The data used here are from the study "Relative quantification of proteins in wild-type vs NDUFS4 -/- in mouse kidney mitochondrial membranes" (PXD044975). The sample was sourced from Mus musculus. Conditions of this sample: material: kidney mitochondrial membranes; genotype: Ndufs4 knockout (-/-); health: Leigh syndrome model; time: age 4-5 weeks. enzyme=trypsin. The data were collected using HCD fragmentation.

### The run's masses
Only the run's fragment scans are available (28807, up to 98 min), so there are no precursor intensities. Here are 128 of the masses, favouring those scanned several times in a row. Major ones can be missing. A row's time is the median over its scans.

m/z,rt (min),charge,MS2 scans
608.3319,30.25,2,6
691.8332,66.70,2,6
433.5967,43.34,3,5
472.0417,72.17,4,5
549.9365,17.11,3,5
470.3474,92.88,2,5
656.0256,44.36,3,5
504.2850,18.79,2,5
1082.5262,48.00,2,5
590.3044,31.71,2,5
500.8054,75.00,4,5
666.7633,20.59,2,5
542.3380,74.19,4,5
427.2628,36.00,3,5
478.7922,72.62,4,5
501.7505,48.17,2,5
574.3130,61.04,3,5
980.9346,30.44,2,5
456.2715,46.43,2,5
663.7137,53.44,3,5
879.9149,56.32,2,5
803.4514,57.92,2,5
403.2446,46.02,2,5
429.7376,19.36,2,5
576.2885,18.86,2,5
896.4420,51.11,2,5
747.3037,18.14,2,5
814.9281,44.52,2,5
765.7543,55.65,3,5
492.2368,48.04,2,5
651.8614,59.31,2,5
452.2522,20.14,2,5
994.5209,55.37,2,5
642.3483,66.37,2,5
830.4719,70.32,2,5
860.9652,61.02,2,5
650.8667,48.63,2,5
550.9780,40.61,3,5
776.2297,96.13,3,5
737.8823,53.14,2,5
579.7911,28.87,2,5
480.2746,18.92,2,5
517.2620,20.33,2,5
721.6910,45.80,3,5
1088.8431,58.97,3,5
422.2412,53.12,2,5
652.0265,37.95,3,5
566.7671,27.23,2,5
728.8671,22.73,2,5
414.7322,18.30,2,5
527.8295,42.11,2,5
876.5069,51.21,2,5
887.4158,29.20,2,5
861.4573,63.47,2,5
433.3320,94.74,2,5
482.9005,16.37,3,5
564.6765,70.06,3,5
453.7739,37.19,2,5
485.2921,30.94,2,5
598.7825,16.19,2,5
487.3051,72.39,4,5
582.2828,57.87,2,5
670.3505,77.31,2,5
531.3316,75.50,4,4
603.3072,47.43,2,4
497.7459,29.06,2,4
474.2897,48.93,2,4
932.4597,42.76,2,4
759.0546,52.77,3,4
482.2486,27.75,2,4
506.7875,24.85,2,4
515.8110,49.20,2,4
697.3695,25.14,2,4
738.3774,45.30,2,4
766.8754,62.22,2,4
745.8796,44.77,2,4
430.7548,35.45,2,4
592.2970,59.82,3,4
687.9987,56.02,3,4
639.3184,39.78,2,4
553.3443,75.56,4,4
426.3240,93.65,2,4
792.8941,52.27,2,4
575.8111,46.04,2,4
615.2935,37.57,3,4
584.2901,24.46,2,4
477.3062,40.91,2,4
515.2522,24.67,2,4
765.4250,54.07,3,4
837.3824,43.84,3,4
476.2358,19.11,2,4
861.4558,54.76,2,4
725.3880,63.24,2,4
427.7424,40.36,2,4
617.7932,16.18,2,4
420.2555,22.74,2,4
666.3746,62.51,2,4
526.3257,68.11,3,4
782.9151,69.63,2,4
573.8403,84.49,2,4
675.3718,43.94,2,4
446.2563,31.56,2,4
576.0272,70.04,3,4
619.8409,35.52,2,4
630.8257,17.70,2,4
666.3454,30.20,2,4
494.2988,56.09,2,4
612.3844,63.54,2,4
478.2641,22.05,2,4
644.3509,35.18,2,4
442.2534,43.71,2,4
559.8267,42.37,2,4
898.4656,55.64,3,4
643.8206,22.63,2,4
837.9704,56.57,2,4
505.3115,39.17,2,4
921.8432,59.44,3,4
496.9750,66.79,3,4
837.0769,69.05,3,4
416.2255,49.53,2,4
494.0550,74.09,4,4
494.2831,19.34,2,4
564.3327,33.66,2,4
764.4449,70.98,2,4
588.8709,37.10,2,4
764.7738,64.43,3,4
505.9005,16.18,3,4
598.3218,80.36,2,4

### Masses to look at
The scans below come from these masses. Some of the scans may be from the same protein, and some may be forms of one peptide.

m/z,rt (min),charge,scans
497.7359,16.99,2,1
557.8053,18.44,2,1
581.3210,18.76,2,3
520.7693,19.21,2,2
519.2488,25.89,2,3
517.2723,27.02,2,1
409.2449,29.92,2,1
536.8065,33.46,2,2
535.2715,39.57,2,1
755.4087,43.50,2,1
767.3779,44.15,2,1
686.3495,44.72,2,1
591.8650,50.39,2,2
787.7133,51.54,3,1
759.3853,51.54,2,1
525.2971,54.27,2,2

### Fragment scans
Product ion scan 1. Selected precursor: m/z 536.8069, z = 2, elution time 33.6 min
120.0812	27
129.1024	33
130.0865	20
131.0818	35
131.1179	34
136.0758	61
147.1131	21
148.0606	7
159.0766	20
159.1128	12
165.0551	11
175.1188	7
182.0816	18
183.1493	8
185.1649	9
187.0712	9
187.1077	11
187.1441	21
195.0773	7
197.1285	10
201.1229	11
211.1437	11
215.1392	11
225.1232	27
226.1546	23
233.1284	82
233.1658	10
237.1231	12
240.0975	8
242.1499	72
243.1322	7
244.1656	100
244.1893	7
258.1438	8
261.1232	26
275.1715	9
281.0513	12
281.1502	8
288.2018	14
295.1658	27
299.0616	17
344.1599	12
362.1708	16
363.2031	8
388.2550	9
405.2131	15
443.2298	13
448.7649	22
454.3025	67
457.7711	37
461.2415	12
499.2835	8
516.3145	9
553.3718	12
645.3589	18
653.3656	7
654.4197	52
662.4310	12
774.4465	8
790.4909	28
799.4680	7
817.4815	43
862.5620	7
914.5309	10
Putative peptide: SAPYTVPLPK - 99%
Protein: MICOS complex subunit Mic60 (Immt, Q8CAQ8)
Fragment assignments:
- y1, 147.1131
- y2, 244.1656
- y4, 454.3025
- y5, 553.3718
- y6, 654.4197
- y7, 817.4815
- y8, 914.5309
- y8(2+), 457.7711
- b2, 159.0766
- y1-H2O, 129.1024
- y1-NH3, 130.0865
- y2-H2O, 226.1546
- y7-H2O, 799.4680
- y8-H2O(2+), 448.7649
- a2, 131.0818
- int. PYT-H2O, 344.1599
- int. PYT, 362.1708
- int. PYTV, 461.2415
- immonium Y, 136.0758

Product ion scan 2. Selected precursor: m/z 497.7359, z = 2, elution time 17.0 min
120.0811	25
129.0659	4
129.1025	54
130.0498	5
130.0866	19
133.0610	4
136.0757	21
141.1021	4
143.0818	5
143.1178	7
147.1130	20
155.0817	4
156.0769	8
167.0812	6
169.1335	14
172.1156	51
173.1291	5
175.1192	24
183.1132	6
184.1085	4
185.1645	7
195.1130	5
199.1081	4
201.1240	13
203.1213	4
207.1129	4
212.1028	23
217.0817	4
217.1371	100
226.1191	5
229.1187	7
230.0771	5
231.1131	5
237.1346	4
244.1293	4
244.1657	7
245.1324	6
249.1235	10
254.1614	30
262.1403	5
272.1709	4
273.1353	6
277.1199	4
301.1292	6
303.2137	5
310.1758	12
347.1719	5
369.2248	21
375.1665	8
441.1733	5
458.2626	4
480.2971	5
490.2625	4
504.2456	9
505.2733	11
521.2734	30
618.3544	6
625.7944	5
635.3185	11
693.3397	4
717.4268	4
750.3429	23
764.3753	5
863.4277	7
Putative peptide: MIDNPNYK - 99%
Protein: Calnexin (Canx, P35564)
Fragment assignments:
- y1, 147.1130
- y2, 310.1758
- y4, 521.2734
- y5, 635.3185
- y6, 750.3429
- y7, 863.4277
- b2, 245.1324
- y1-H2O, 129.1025
- y1-NH3, 130.0866
- y4-NH3, 504.2456
- a2, 217.1371
- int. PNY, 375.1665
- int. DNPN, 441.1733
- immonium Y, 136.0757

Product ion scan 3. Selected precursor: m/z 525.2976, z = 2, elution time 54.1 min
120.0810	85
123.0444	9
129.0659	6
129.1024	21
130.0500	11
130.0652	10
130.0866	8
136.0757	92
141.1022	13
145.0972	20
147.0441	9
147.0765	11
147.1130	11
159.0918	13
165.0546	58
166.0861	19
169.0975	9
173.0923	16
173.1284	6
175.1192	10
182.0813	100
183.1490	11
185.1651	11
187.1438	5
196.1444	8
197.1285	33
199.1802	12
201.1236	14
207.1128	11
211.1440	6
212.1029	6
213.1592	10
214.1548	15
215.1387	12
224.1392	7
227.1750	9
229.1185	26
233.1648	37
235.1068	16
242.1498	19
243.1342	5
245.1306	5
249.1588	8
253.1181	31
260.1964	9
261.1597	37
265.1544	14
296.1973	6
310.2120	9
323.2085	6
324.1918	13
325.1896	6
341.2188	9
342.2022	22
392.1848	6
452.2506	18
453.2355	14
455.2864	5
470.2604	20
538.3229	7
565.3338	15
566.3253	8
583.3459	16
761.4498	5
Putative peptide: QIVEILTAY - 99%
Protein: MICOS complex subunit Mic60 (Immt, Q8CAQ8)
Fragment assignments:
- y1, 182.0813
- y2, 253.1181
- b2, 242.1498
- b3, 341.2188
- b4, 470.2604
- b5, 583.3459
- y2-H2O, 235.1068
- b2-H2O, 224.1392
- b3-H2O, 323.2085
- b3-NH3, 324.1918
- b4-H2O, 452.2506
- b4-NH3, 453.2355
- b5-H2O, 565.3338
- a2, 214.1548
- int. IVE, 342.2022
- int. IVEI, 455.2864
- immonium Y, 136.0757

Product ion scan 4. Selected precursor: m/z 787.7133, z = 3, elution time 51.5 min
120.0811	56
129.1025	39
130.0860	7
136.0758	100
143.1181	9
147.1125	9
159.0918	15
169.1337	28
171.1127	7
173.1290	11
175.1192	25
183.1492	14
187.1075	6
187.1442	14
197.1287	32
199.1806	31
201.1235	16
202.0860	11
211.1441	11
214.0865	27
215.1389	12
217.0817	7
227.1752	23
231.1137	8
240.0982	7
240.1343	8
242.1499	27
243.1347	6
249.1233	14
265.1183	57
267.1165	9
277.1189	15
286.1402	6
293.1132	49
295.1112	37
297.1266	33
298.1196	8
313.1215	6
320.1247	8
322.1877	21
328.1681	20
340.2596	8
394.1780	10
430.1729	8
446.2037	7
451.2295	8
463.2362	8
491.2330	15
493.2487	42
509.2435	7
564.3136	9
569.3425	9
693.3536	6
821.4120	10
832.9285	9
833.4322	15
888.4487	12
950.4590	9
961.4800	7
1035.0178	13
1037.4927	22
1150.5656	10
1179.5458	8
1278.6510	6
Putative peptide: YEFEQGLSEKLSEQELEFR - 99%
Protein: MICOS complex subunit Mic60 (Immt, Q8CAQ8)
Fragment assignments:
- y1, 175.1192
- y2, 322.1877
- y3, 451.2295
- y4, 564.3136
- y5, 693.3536
- y6, 821.4120
- y7, 950.4590
- y8, 1037.4927
- y9, 1150.5656
- y14(2+), 832.9285
- y16(2+), 961.4800
- y17(2+), 1035.0178
- b2, 293.1132
- y15-NH3(2+), 888.4487
- a2, 265.1183
- immonium F, 120.0811
- immonium Y, 136.0758
- y14(2+) 13C, 833.4322

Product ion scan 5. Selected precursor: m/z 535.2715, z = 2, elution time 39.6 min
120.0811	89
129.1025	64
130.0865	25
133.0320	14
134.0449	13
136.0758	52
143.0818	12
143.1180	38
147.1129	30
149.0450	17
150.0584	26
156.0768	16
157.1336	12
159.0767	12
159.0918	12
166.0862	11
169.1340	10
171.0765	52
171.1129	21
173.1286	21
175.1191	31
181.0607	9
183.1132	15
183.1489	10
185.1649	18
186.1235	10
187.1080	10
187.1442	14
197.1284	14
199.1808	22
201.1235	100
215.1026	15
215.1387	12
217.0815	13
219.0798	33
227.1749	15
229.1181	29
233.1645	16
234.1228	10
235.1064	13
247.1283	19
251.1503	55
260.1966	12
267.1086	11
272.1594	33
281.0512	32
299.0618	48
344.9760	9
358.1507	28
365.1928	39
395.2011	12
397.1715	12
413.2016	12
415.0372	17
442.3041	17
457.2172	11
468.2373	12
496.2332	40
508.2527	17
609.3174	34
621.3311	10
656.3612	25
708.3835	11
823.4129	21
Putative peptide: LHNMIVDLD - 99%
Protein: MICOS complex subunit Mic60 (Immt, Q8CAQ8)
Fragment assignments:
- y1, 134.0449
- y2, 247.1283
- b2, 251.1503
- b3, 365.1928
- b4, 496.2332
- b5, 609.3174
- b6, 708.3835
- b7, 823.4129
- y2-H2O, 229.1181
- a4, 468.2373

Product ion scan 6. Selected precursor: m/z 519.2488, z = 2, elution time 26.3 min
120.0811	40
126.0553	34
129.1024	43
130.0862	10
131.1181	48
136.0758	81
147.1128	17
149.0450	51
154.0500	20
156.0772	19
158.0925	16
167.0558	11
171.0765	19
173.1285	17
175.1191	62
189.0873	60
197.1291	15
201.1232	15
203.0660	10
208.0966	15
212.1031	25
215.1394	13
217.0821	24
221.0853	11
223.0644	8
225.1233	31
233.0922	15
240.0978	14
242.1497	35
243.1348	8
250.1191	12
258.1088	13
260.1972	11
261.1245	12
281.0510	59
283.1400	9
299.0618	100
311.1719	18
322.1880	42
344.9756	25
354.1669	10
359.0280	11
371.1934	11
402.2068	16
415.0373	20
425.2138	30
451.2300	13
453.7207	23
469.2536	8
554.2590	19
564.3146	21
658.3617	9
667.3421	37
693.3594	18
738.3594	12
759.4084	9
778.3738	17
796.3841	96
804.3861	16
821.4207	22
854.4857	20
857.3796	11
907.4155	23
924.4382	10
Compared with scan 4, this peptide measures about 1323.64 Da lighter. Recurring here: that scan's y1, y2, y3, y4, y5 and y6.
Putative peptide: SEQELEFR - 99%
Protein: MICOS complex subunit Mic60 (Immt, Q8CAQ8)
Fragment assignments:
- y1, 175.1191
- y2, 322.1880
- y3, 451.2300
- y4, 564.3146
- y5, 693.3594
- y6, 821.4207
- b2, 217.0821
- y1-NH3, 158.0925
- y6-NH3, 804.3861
- y6-H2O(2+), 402.2068
- a2, 189.0873
- int. QEL, 371.1934
- immonium F, 120.0811

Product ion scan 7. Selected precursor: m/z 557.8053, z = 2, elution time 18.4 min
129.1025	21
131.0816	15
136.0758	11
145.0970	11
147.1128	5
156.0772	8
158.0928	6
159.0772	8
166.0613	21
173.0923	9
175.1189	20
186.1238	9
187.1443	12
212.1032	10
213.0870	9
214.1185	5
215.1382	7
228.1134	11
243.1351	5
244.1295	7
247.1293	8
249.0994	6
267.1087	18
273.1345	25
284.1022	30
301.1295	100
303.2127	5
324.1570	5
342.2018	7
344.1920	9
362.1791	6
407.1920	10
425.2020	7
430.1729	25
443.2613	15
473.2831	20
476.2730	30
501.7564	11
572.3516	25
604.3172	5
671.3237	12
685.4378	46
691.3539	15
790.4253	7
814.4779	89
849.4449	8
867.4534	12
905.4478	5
Putative peptide: YHELVVQAR - 99%
Protein: MICOS complex subunit Mic60 (Immt, Q8CAQ8)
Fragment assignments:
- y1, 175.1189
- y4, 473.2831
- y5, 572.3516
- y6, 685.4378
- y7, 814.4779
- y8(2+), 476.2730
- b2, 301.1295
- b3, 430.1729
- y1-NH3, 158.0928
- a2, 273.1345
- int. EL-CO, 215.1382
- int. EL, 243.1351
- int. HE-H2O, 249.0994
- int. HE, 267.1087
- int. ELV, 342.2018
- immonium Y, 136.0758

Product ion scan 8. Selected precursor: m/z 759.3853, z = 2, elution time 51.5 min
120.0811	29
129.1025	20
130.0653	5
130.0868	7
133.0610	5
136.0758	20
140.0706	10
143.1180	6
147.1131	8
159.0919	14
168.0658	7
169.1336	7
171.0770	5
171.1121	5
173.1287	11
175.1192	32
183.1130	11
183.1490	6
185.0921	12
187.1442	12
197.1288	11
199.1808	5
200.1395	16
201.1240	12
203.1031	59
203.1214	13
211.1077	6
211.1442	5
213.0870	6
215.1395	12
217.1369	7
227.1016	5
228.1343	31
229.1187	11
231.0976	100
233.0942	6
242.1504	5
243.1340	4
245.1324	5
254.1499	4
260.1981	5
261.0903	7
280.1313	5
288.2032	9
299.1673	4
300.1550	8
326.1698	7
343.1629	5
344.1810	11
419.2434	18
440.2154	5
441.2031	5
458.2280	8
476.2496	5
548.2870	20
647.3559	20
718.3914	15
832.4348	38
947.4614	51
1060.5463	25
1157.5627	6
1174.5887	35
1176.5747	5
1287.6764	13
Putative peptide: TEINLDNAVEMIR - 99%
Protein: NAD(P) transhydrogenase, mitochondrial (Nnt, Q61941)
Fragment assignments:
- y1, 175.1192
- y2, 288.2032
- y3, 419.2434
- y4, 548.2870
- y5, 647.3559
- y6, 718.3914
- y7, 832.4348
- y8, 947.4614
- y9, 1060.5463
- y10, 1174.5887
- y11, 1287.6764
- b2, 231.0976
- b3, 344.1810
- b4, 458.2280
- y10-NH3, 1157.5627
- b2-H2O, 213.0870
- b3-H2O, 326.1698
- b4-H2O, 440.2154
- b4-NH3, 441.2031
- a2, 203.1031
- int. AV-CO, 143.1180
- int. AV, 171.1121
- int. IN-CO, 200.1395
- int. LD-CO, 201.1240
- int. EI-CO, 215.1395
- int. MI-CO, 217.1369
- int. IN, 228.1343
- int. LD, 229.1187
- int. EM-CO, 233.0942
- int. EI, 243.1340
- int. MI, 245.1324
- int. EM, 261.0903
- int. AVE, 300.1550
- int. NLD, 343.1629

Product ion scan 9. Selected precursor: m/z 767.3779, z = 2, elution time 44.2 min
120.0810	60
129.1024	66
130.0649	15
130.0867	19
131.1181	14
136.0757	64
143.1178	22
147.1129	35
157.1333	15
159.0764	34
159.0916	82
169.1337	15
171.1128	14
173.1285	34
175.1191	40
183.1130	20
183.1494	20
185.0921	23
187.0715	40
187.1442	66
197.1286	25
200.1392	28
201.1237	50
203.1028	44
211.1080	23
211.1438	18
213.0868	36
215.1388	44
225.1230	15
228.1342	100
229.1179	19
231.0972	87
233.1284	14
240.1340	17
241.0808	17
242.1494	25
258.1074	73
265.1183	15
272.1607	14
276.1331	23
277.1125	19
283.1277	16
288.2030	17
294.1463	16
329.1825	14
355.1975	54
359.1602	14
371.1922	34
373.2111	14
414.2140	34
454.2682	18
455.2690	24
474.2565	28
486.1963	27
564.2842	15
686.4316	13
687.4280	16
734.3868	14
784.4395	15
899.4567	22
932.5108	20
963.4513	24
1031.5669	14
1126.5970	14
Compared with scan 8, this peptide measures about 15.99 Da heavier. Shared peaks include scan 8's b2, y1 and y2. Shifted by that mass: that scan's y4 to 564.2842, y6 to 734.3868, y8 to 963.4513.
Putative peptide: TEINLDNAVEM(+15.99)IR - 65%
Protein: NAD(P) transhydrogenase, mitochondrial (Nnt, Q61941), if the peptide is right
Fragment assignments:
- y1, 175.1191
- y2, 288.2030
- y4, 564.2842
- y6, 734.3868
- y8, 963.4513
- b2, 231.0972
- y8-CH4SO, 899.4567
- b2-H2O, 213.0868
- a2, 203.1028

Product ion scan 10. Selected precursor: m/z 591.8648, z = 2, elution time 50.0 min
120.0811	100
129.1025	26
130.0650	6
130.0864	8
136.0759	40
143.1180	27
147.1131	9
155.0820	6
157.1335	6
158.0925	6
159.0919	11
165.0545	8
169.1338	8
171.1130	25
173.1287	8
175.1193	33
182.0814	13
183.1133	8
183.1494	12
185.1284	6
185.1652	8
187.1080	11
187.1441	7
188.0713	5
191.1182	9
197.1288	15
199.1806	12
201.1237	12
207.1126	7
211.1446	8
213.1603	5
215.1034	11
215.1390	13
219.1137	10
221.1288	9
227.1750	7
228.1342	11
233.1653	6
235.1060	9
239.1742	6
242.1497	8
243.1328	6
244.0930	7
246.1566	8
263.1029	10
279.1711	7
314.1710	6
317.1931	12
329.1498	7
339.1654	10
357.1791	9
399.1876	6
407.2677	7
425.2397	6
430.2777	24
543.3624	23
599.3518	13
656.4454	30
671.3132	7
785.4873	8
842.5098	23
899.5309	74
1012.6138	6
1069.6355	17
Putative peptide: LGLGGELLLAAR - 99%
Protein: Atypical kinase COQ8A, mitochondrial (Coq8a, Q60936)
Fragment assignments:
- y1, 175.1193
- y2, 246.1566
- y3, 317.1931
- y4, 430.2777
- y5, 543.3624
- y6, 656.4454
- y7, 785.4873
- y8, 842.5098
- y9, 899.5309
- y10, 1012.6138
- y11, 1069.6355
- b2, 171.1130
- y1-NH3, 158.0925
- a2, 143.1180
- int. GLG, 228.1342
- int. GGE, 244.0930
- int. LGGE, 357.1791

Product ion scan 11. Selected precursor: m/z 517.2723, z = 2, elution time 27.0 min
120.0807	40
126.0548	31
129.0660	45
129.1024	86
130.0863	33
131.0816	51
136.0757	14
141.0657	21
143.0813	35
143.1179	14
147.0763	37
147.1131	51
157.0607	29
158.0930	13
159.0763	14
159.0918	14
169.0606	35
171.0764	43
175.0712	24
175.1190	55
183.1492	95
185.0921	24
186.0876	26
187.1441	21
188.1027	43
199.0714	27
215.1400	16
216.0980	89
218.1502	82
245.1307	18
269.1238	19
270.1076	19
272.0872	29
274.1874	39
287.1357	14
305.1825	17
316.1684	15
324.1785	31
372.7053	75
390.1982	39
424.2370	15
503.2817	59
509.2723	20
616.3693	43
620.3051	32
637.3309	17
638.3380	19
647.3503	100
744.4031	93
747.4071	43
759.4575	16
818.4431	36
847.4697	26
Putative peptide: NTAMLLGDAK - 99%
Protein: NAD(P) transhydrogenase, mitochondrial (Nnt, Q61941)
Fragment assignments:
- y1, 147.1131
- y2, 218.1502
- y4, 390.1982
- y5, 503.2817
- y6, 616.3693
- y7, 747.4071
- y8, 818.4431
- b2, 216.0980
- b3, 287.1357
- y1-H2O, 129.1024
- y1-NH3, 130.0863
- b2-NH3, 199.0714
- b3-H2O, 269.1238
- b3-NH3, 270.1076
- a2, 188.1027
- int. AML, 316.1684

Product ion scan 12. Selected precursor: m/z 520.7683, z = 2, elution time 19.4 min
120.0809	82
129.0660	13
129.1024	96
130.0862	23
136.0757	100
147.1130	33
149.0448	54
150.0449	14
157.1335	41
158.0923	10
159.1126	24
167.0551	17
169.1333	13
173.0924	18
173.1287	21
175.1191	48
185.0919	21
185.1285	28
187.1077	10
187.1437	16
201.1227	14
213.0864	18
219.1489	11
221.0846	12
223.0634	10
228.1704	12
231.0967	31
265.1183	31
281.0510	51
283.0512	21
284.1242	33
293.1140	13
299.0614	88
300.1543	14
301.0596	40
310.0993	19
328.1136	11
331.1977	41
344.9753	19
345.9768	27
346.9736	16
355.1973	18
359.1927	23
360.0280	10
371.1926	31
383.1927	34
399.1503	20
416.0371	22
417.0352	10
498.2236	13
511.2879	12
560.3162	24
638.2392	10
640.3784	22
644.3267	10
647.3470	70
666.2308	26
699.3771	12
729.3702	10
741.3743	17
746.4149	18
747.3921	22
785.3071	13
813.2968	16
Putative peptide: IADPDAVKPD - 55%
Protein: Calnexin (Canx, P35564), if the peptide is right
Fragment assignments:
- y2, 231.0967
- y3, 359.1927
- y6, 644.3267
- y7, 741.3743
- y7(2+), 371.1926
- b2, 185.1285
- b3, 300.1543
- y2-H2O, 213.0864
- y5-H2O, 511.2879
- a2, 157.1335

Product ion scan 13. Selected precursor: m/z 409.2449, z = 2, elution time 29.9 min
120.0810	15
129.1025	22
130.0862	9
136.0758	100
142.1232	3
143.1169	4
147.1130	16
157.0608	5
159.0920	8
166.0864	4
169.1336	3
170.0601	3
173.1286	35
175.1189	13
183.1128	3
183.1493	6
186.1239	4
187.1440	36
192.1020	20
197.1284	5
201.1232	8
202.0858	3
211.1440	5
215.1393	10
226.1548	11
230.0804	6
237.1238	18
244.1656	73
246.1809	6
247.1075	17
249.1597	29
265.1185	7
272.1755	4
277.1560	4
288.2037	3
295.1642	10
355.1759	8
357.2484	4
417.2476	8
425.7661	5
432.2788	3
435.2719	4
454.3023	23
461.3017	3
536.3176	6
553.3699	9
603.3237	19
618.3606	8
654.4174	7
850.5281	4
Against scan 1, the neutral mass is about 255.12 Da lighter. Shared peaks include scan 1's y1, y2, y4, y5 and y6.
Putative peptide: YTVPLPK - 99%
Protein: MICOS complex subunit Mic60 (Immt, Q8CAQ8)
Fragment assignments:
- y1, 147.1130
- y2, 244.1656
- y3, 357.2484
- y4, 454.3023
- y5, 553.3699
- y6, 654.4174
- b2, 265.1185
- y1-H2O, 129.1025
- y1-NH3, 130.0862
- y2-H2O, 226.1548
- b2-H2O, 247.1075
- a2, 237.1238
- int. VP-CO, 169.1336
- int. TV-CO, 173.1286
- int. TV-H2O, 183.1128
- int. PL-CO, 183.1493
- int. VP, 197.1284
- int. TV, 201.1232
- int. PL, 211.1440
- immonium Y, 136.0758

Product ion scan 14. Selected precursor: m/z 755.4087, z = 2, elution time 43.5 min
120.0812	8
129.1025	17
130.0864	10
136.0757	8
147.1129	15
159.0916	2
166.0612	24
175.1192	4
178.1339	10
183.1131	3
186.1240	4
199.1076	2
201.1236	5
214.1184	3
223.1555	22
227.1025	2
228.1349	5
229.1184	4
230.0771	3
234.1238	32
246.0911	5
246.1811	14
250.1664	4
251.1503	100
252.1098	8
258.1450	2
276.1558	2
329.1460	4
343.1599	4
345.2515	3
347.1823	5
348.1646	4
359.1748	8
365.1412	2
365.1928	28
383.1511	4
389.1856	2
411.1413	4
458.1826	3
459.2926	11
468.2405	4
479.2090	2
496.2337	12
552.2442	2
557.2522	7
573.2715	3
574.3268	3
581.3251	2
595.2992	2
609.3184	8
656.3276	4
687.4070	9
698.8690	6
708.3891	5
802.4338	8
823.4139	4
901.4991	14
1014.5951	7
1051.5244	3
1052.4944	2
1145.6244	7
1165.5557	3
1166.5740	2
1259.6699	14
Against scan 5, this peptide measures about 440.27 Da heavier. Shared peaks include that scan's b2, b3, b4, b5, b6 and b7. Shifted by that mass: scan 5's y1 to 574.3268 (y5 here), y2 to 687.4070 (y6 here).
Putative peptide: LHNMIVDLDNVVK - 99%
Protein: MICOS complex subunit Mic60 (Immt, Q8CAQ8)
Fragment assignments:
- y1, 147.1129
- y2, 246.1811
- y3, 345.2515
- y4, 459.2926
- y5, 574.3268
- y6, 687.4070
- y7, 802.4338
- y8, 901.4991
- y9, 1014.5951
- y10, 1145.6244
- y11, 1259.6699
- y12(2+), 698.8690
- b2, 251.1503
- b3, 365.1928
- b4, 496.2337
- b5, 609.3184
- b6, 708.3891
- b7, 823.4139
- b9, 1051.5244
- b10, 1165.5557
- y1-H2O, 129.1025
- y1-NH3, 130.0864
- b3-H2O, 347.1823
- b3-NH3, 348.1646
- b4-NH3, 479.2090
- a2, 223.1555
- a4, 468.2405
- a5, 581.3251
- int. NV-CO, 186.1240
- int. DL-CO, 201.1236
- int. NV, 214.1184
- int. DL, 229.1184
- int. DN, 230.0771
- int. NM, 246.0911
- int. HN, 252.1098
- int. DNV, 329.1460
- int. LDN, 343.1599
- int. NMI, 359.1748
- int. HNM, 383.1511

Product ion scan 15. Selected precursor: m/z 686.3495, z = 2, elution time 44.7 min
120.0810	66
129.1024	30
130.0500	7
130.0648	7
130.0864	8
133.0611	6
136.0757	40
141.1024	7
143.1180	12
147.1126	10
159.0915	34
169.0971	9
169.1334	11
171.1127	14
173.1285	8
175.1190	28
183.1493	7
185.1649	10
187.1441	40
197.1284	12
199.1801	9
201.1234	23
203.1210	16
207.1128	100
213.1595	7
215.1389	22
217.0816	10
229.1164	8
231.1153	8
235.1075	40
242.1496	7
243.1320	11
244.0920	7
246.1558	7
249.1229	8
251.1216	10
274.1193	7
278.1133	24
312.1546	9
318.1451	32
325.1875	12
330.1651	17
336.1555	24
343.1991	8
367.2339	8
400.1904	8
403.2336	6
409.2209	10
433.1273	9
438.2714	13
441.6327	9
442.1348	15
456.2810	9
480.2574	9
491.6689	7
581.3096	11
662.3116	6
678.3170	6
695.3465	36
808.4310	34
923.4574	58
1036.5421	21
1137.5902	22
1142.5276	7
Putative peptide: SFTLDINTAYAR - 99%
Protein: MICOS complex subunit Mic60 (Immt, Q8CAQ8)
Fragment assignments:
- y1, 175.1190
- y2, 246.1558
- y3, 409.2209
- y4, 480.2574
- y5, 581.3096
- y6, 695.3465
- y7, 808.4310
- y8, 923.4574
- y9, 1036.5421
- y10, 1137.5902
- b2, 235.1075
- b3, 336.1555
- y6-NH3, 678.3170
- b3-H2O, 318.1451
- a2, 207.1128
- int. TL-CO, 187.1441
- int. TL-H2O, 197.1284
- int. LD-CO, 201.1234
- int. TL, 215.1389
- int. LD, 229.1164
- int. FT, 249.1229
- int. TLD-H2O, 312.1546
- int. TLD, 330.1651
- immonium F, 120.0810
- immonium Y, 136.0757

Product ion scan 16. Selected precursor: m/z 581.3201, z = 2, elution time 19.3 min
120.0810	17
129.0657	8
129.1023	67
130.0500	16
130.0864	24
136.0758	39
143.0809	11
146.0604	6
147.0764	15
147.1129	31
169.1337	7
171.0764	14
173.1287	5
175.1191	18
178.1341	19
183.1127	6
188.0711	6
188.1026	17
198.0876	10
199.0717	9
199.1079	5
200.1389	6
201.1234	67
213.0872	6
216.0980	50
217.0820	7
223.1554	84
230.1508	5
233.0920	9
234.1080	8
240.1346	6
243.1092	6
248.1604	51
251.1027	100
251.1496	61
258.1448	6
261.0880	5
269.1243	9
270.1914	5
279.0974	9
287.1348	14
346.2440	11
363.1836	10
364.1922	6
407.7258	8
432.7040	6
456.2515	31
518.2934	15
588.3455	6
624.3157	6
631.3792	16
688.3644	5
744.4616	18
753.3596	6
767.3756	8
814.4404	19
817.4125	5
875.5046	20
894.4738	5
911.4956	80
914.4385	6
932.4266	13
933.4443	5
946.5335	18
Against scan 11, this peptide measures about 128.10 Da heavier. The peaks in common include scan 11's b2, b3 and y1. Shifted by that mass: scan 11's y2 to 346.2440 (y3 here), y4 to 518.2934 (y5 here), y5 to 631.3792 (y6 here), y6 to 744.4616 (y7 here), y7 to 875.5046 (y8 here).
Putative peptide: NTAMLLGDAKK - 99%
Protein: NAD(P) transhydrogenase, mitochondrial (Nnt, Q61941)
Fragment assignments:
- y1, 147.1129
- y3, 346.2440
- y5, 518.2934
- y6, 631.3792
- y7, 744.4616
- y8, 875.5046
- y9, 946.5335
- b2, 216.0980
- b3, 287.1348
- y1-H2O, 129.1023
- y1-NH3, 130.0864
- b2-H2O, 198.0876
- b2-NH3, 199.0717
- b3-H2O, 269.1243
- a2, 188.1026

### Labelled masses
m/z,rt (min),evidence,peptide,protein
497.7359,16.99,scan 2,MIDNPNYK,Canx
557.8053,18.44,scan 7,YHELVVQAR,Immt
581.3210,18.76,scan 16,NTAMLLGDAKK,Nnt
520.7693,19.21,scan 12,IADPDAVKPD (uncertain),"Canx, if the peptide is right"
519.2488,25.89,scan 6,SEQELEFR,Immt
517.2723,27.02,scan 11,NTAMLLGDAK,Nnt
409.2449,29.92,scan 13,YTVPLPK,Immt
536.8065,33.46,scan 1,SAPYTVPLPK,Immt
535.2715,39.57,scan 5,LHNMIVDLD,Immt
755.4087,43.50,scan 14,LHNMIVDLDNVVK,Immt
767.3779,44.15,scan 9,TEINLDNAVEM(+15.99)IR (uncertain),"Nnt, if the peptide is right"
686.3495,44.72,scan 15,SFTLDINTAYAR,Immt
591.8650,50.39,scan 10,LGLGGELLLAAR,Coq8a
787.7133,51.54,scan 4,YEFEQGLSEKLSEQELEFR,Immt
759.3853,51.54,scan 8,TEINLDNAVEMIR,Nnt
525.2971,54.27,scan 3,QIVEILTAY,Immt

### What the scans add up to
- Scans 1, 3, 4, 5, 6, 7, 13, 14 and 15: 9 peptides of MICOS complex subunit Mic60 (Immt, Q8CAQ8). These scans cover residues 92-101, 330-342, 357-365, 506-524, 533-544 and 735-743 of its 757 residues.
- Scans 8, 11 and 16: 3 peptides of NAD(P) transhydrogenase, mitochondrial (Nnt, Q61941). These scans cover residues 910-922 and 1061-1071 of its 1086 residues. Scan 9 may belong here too.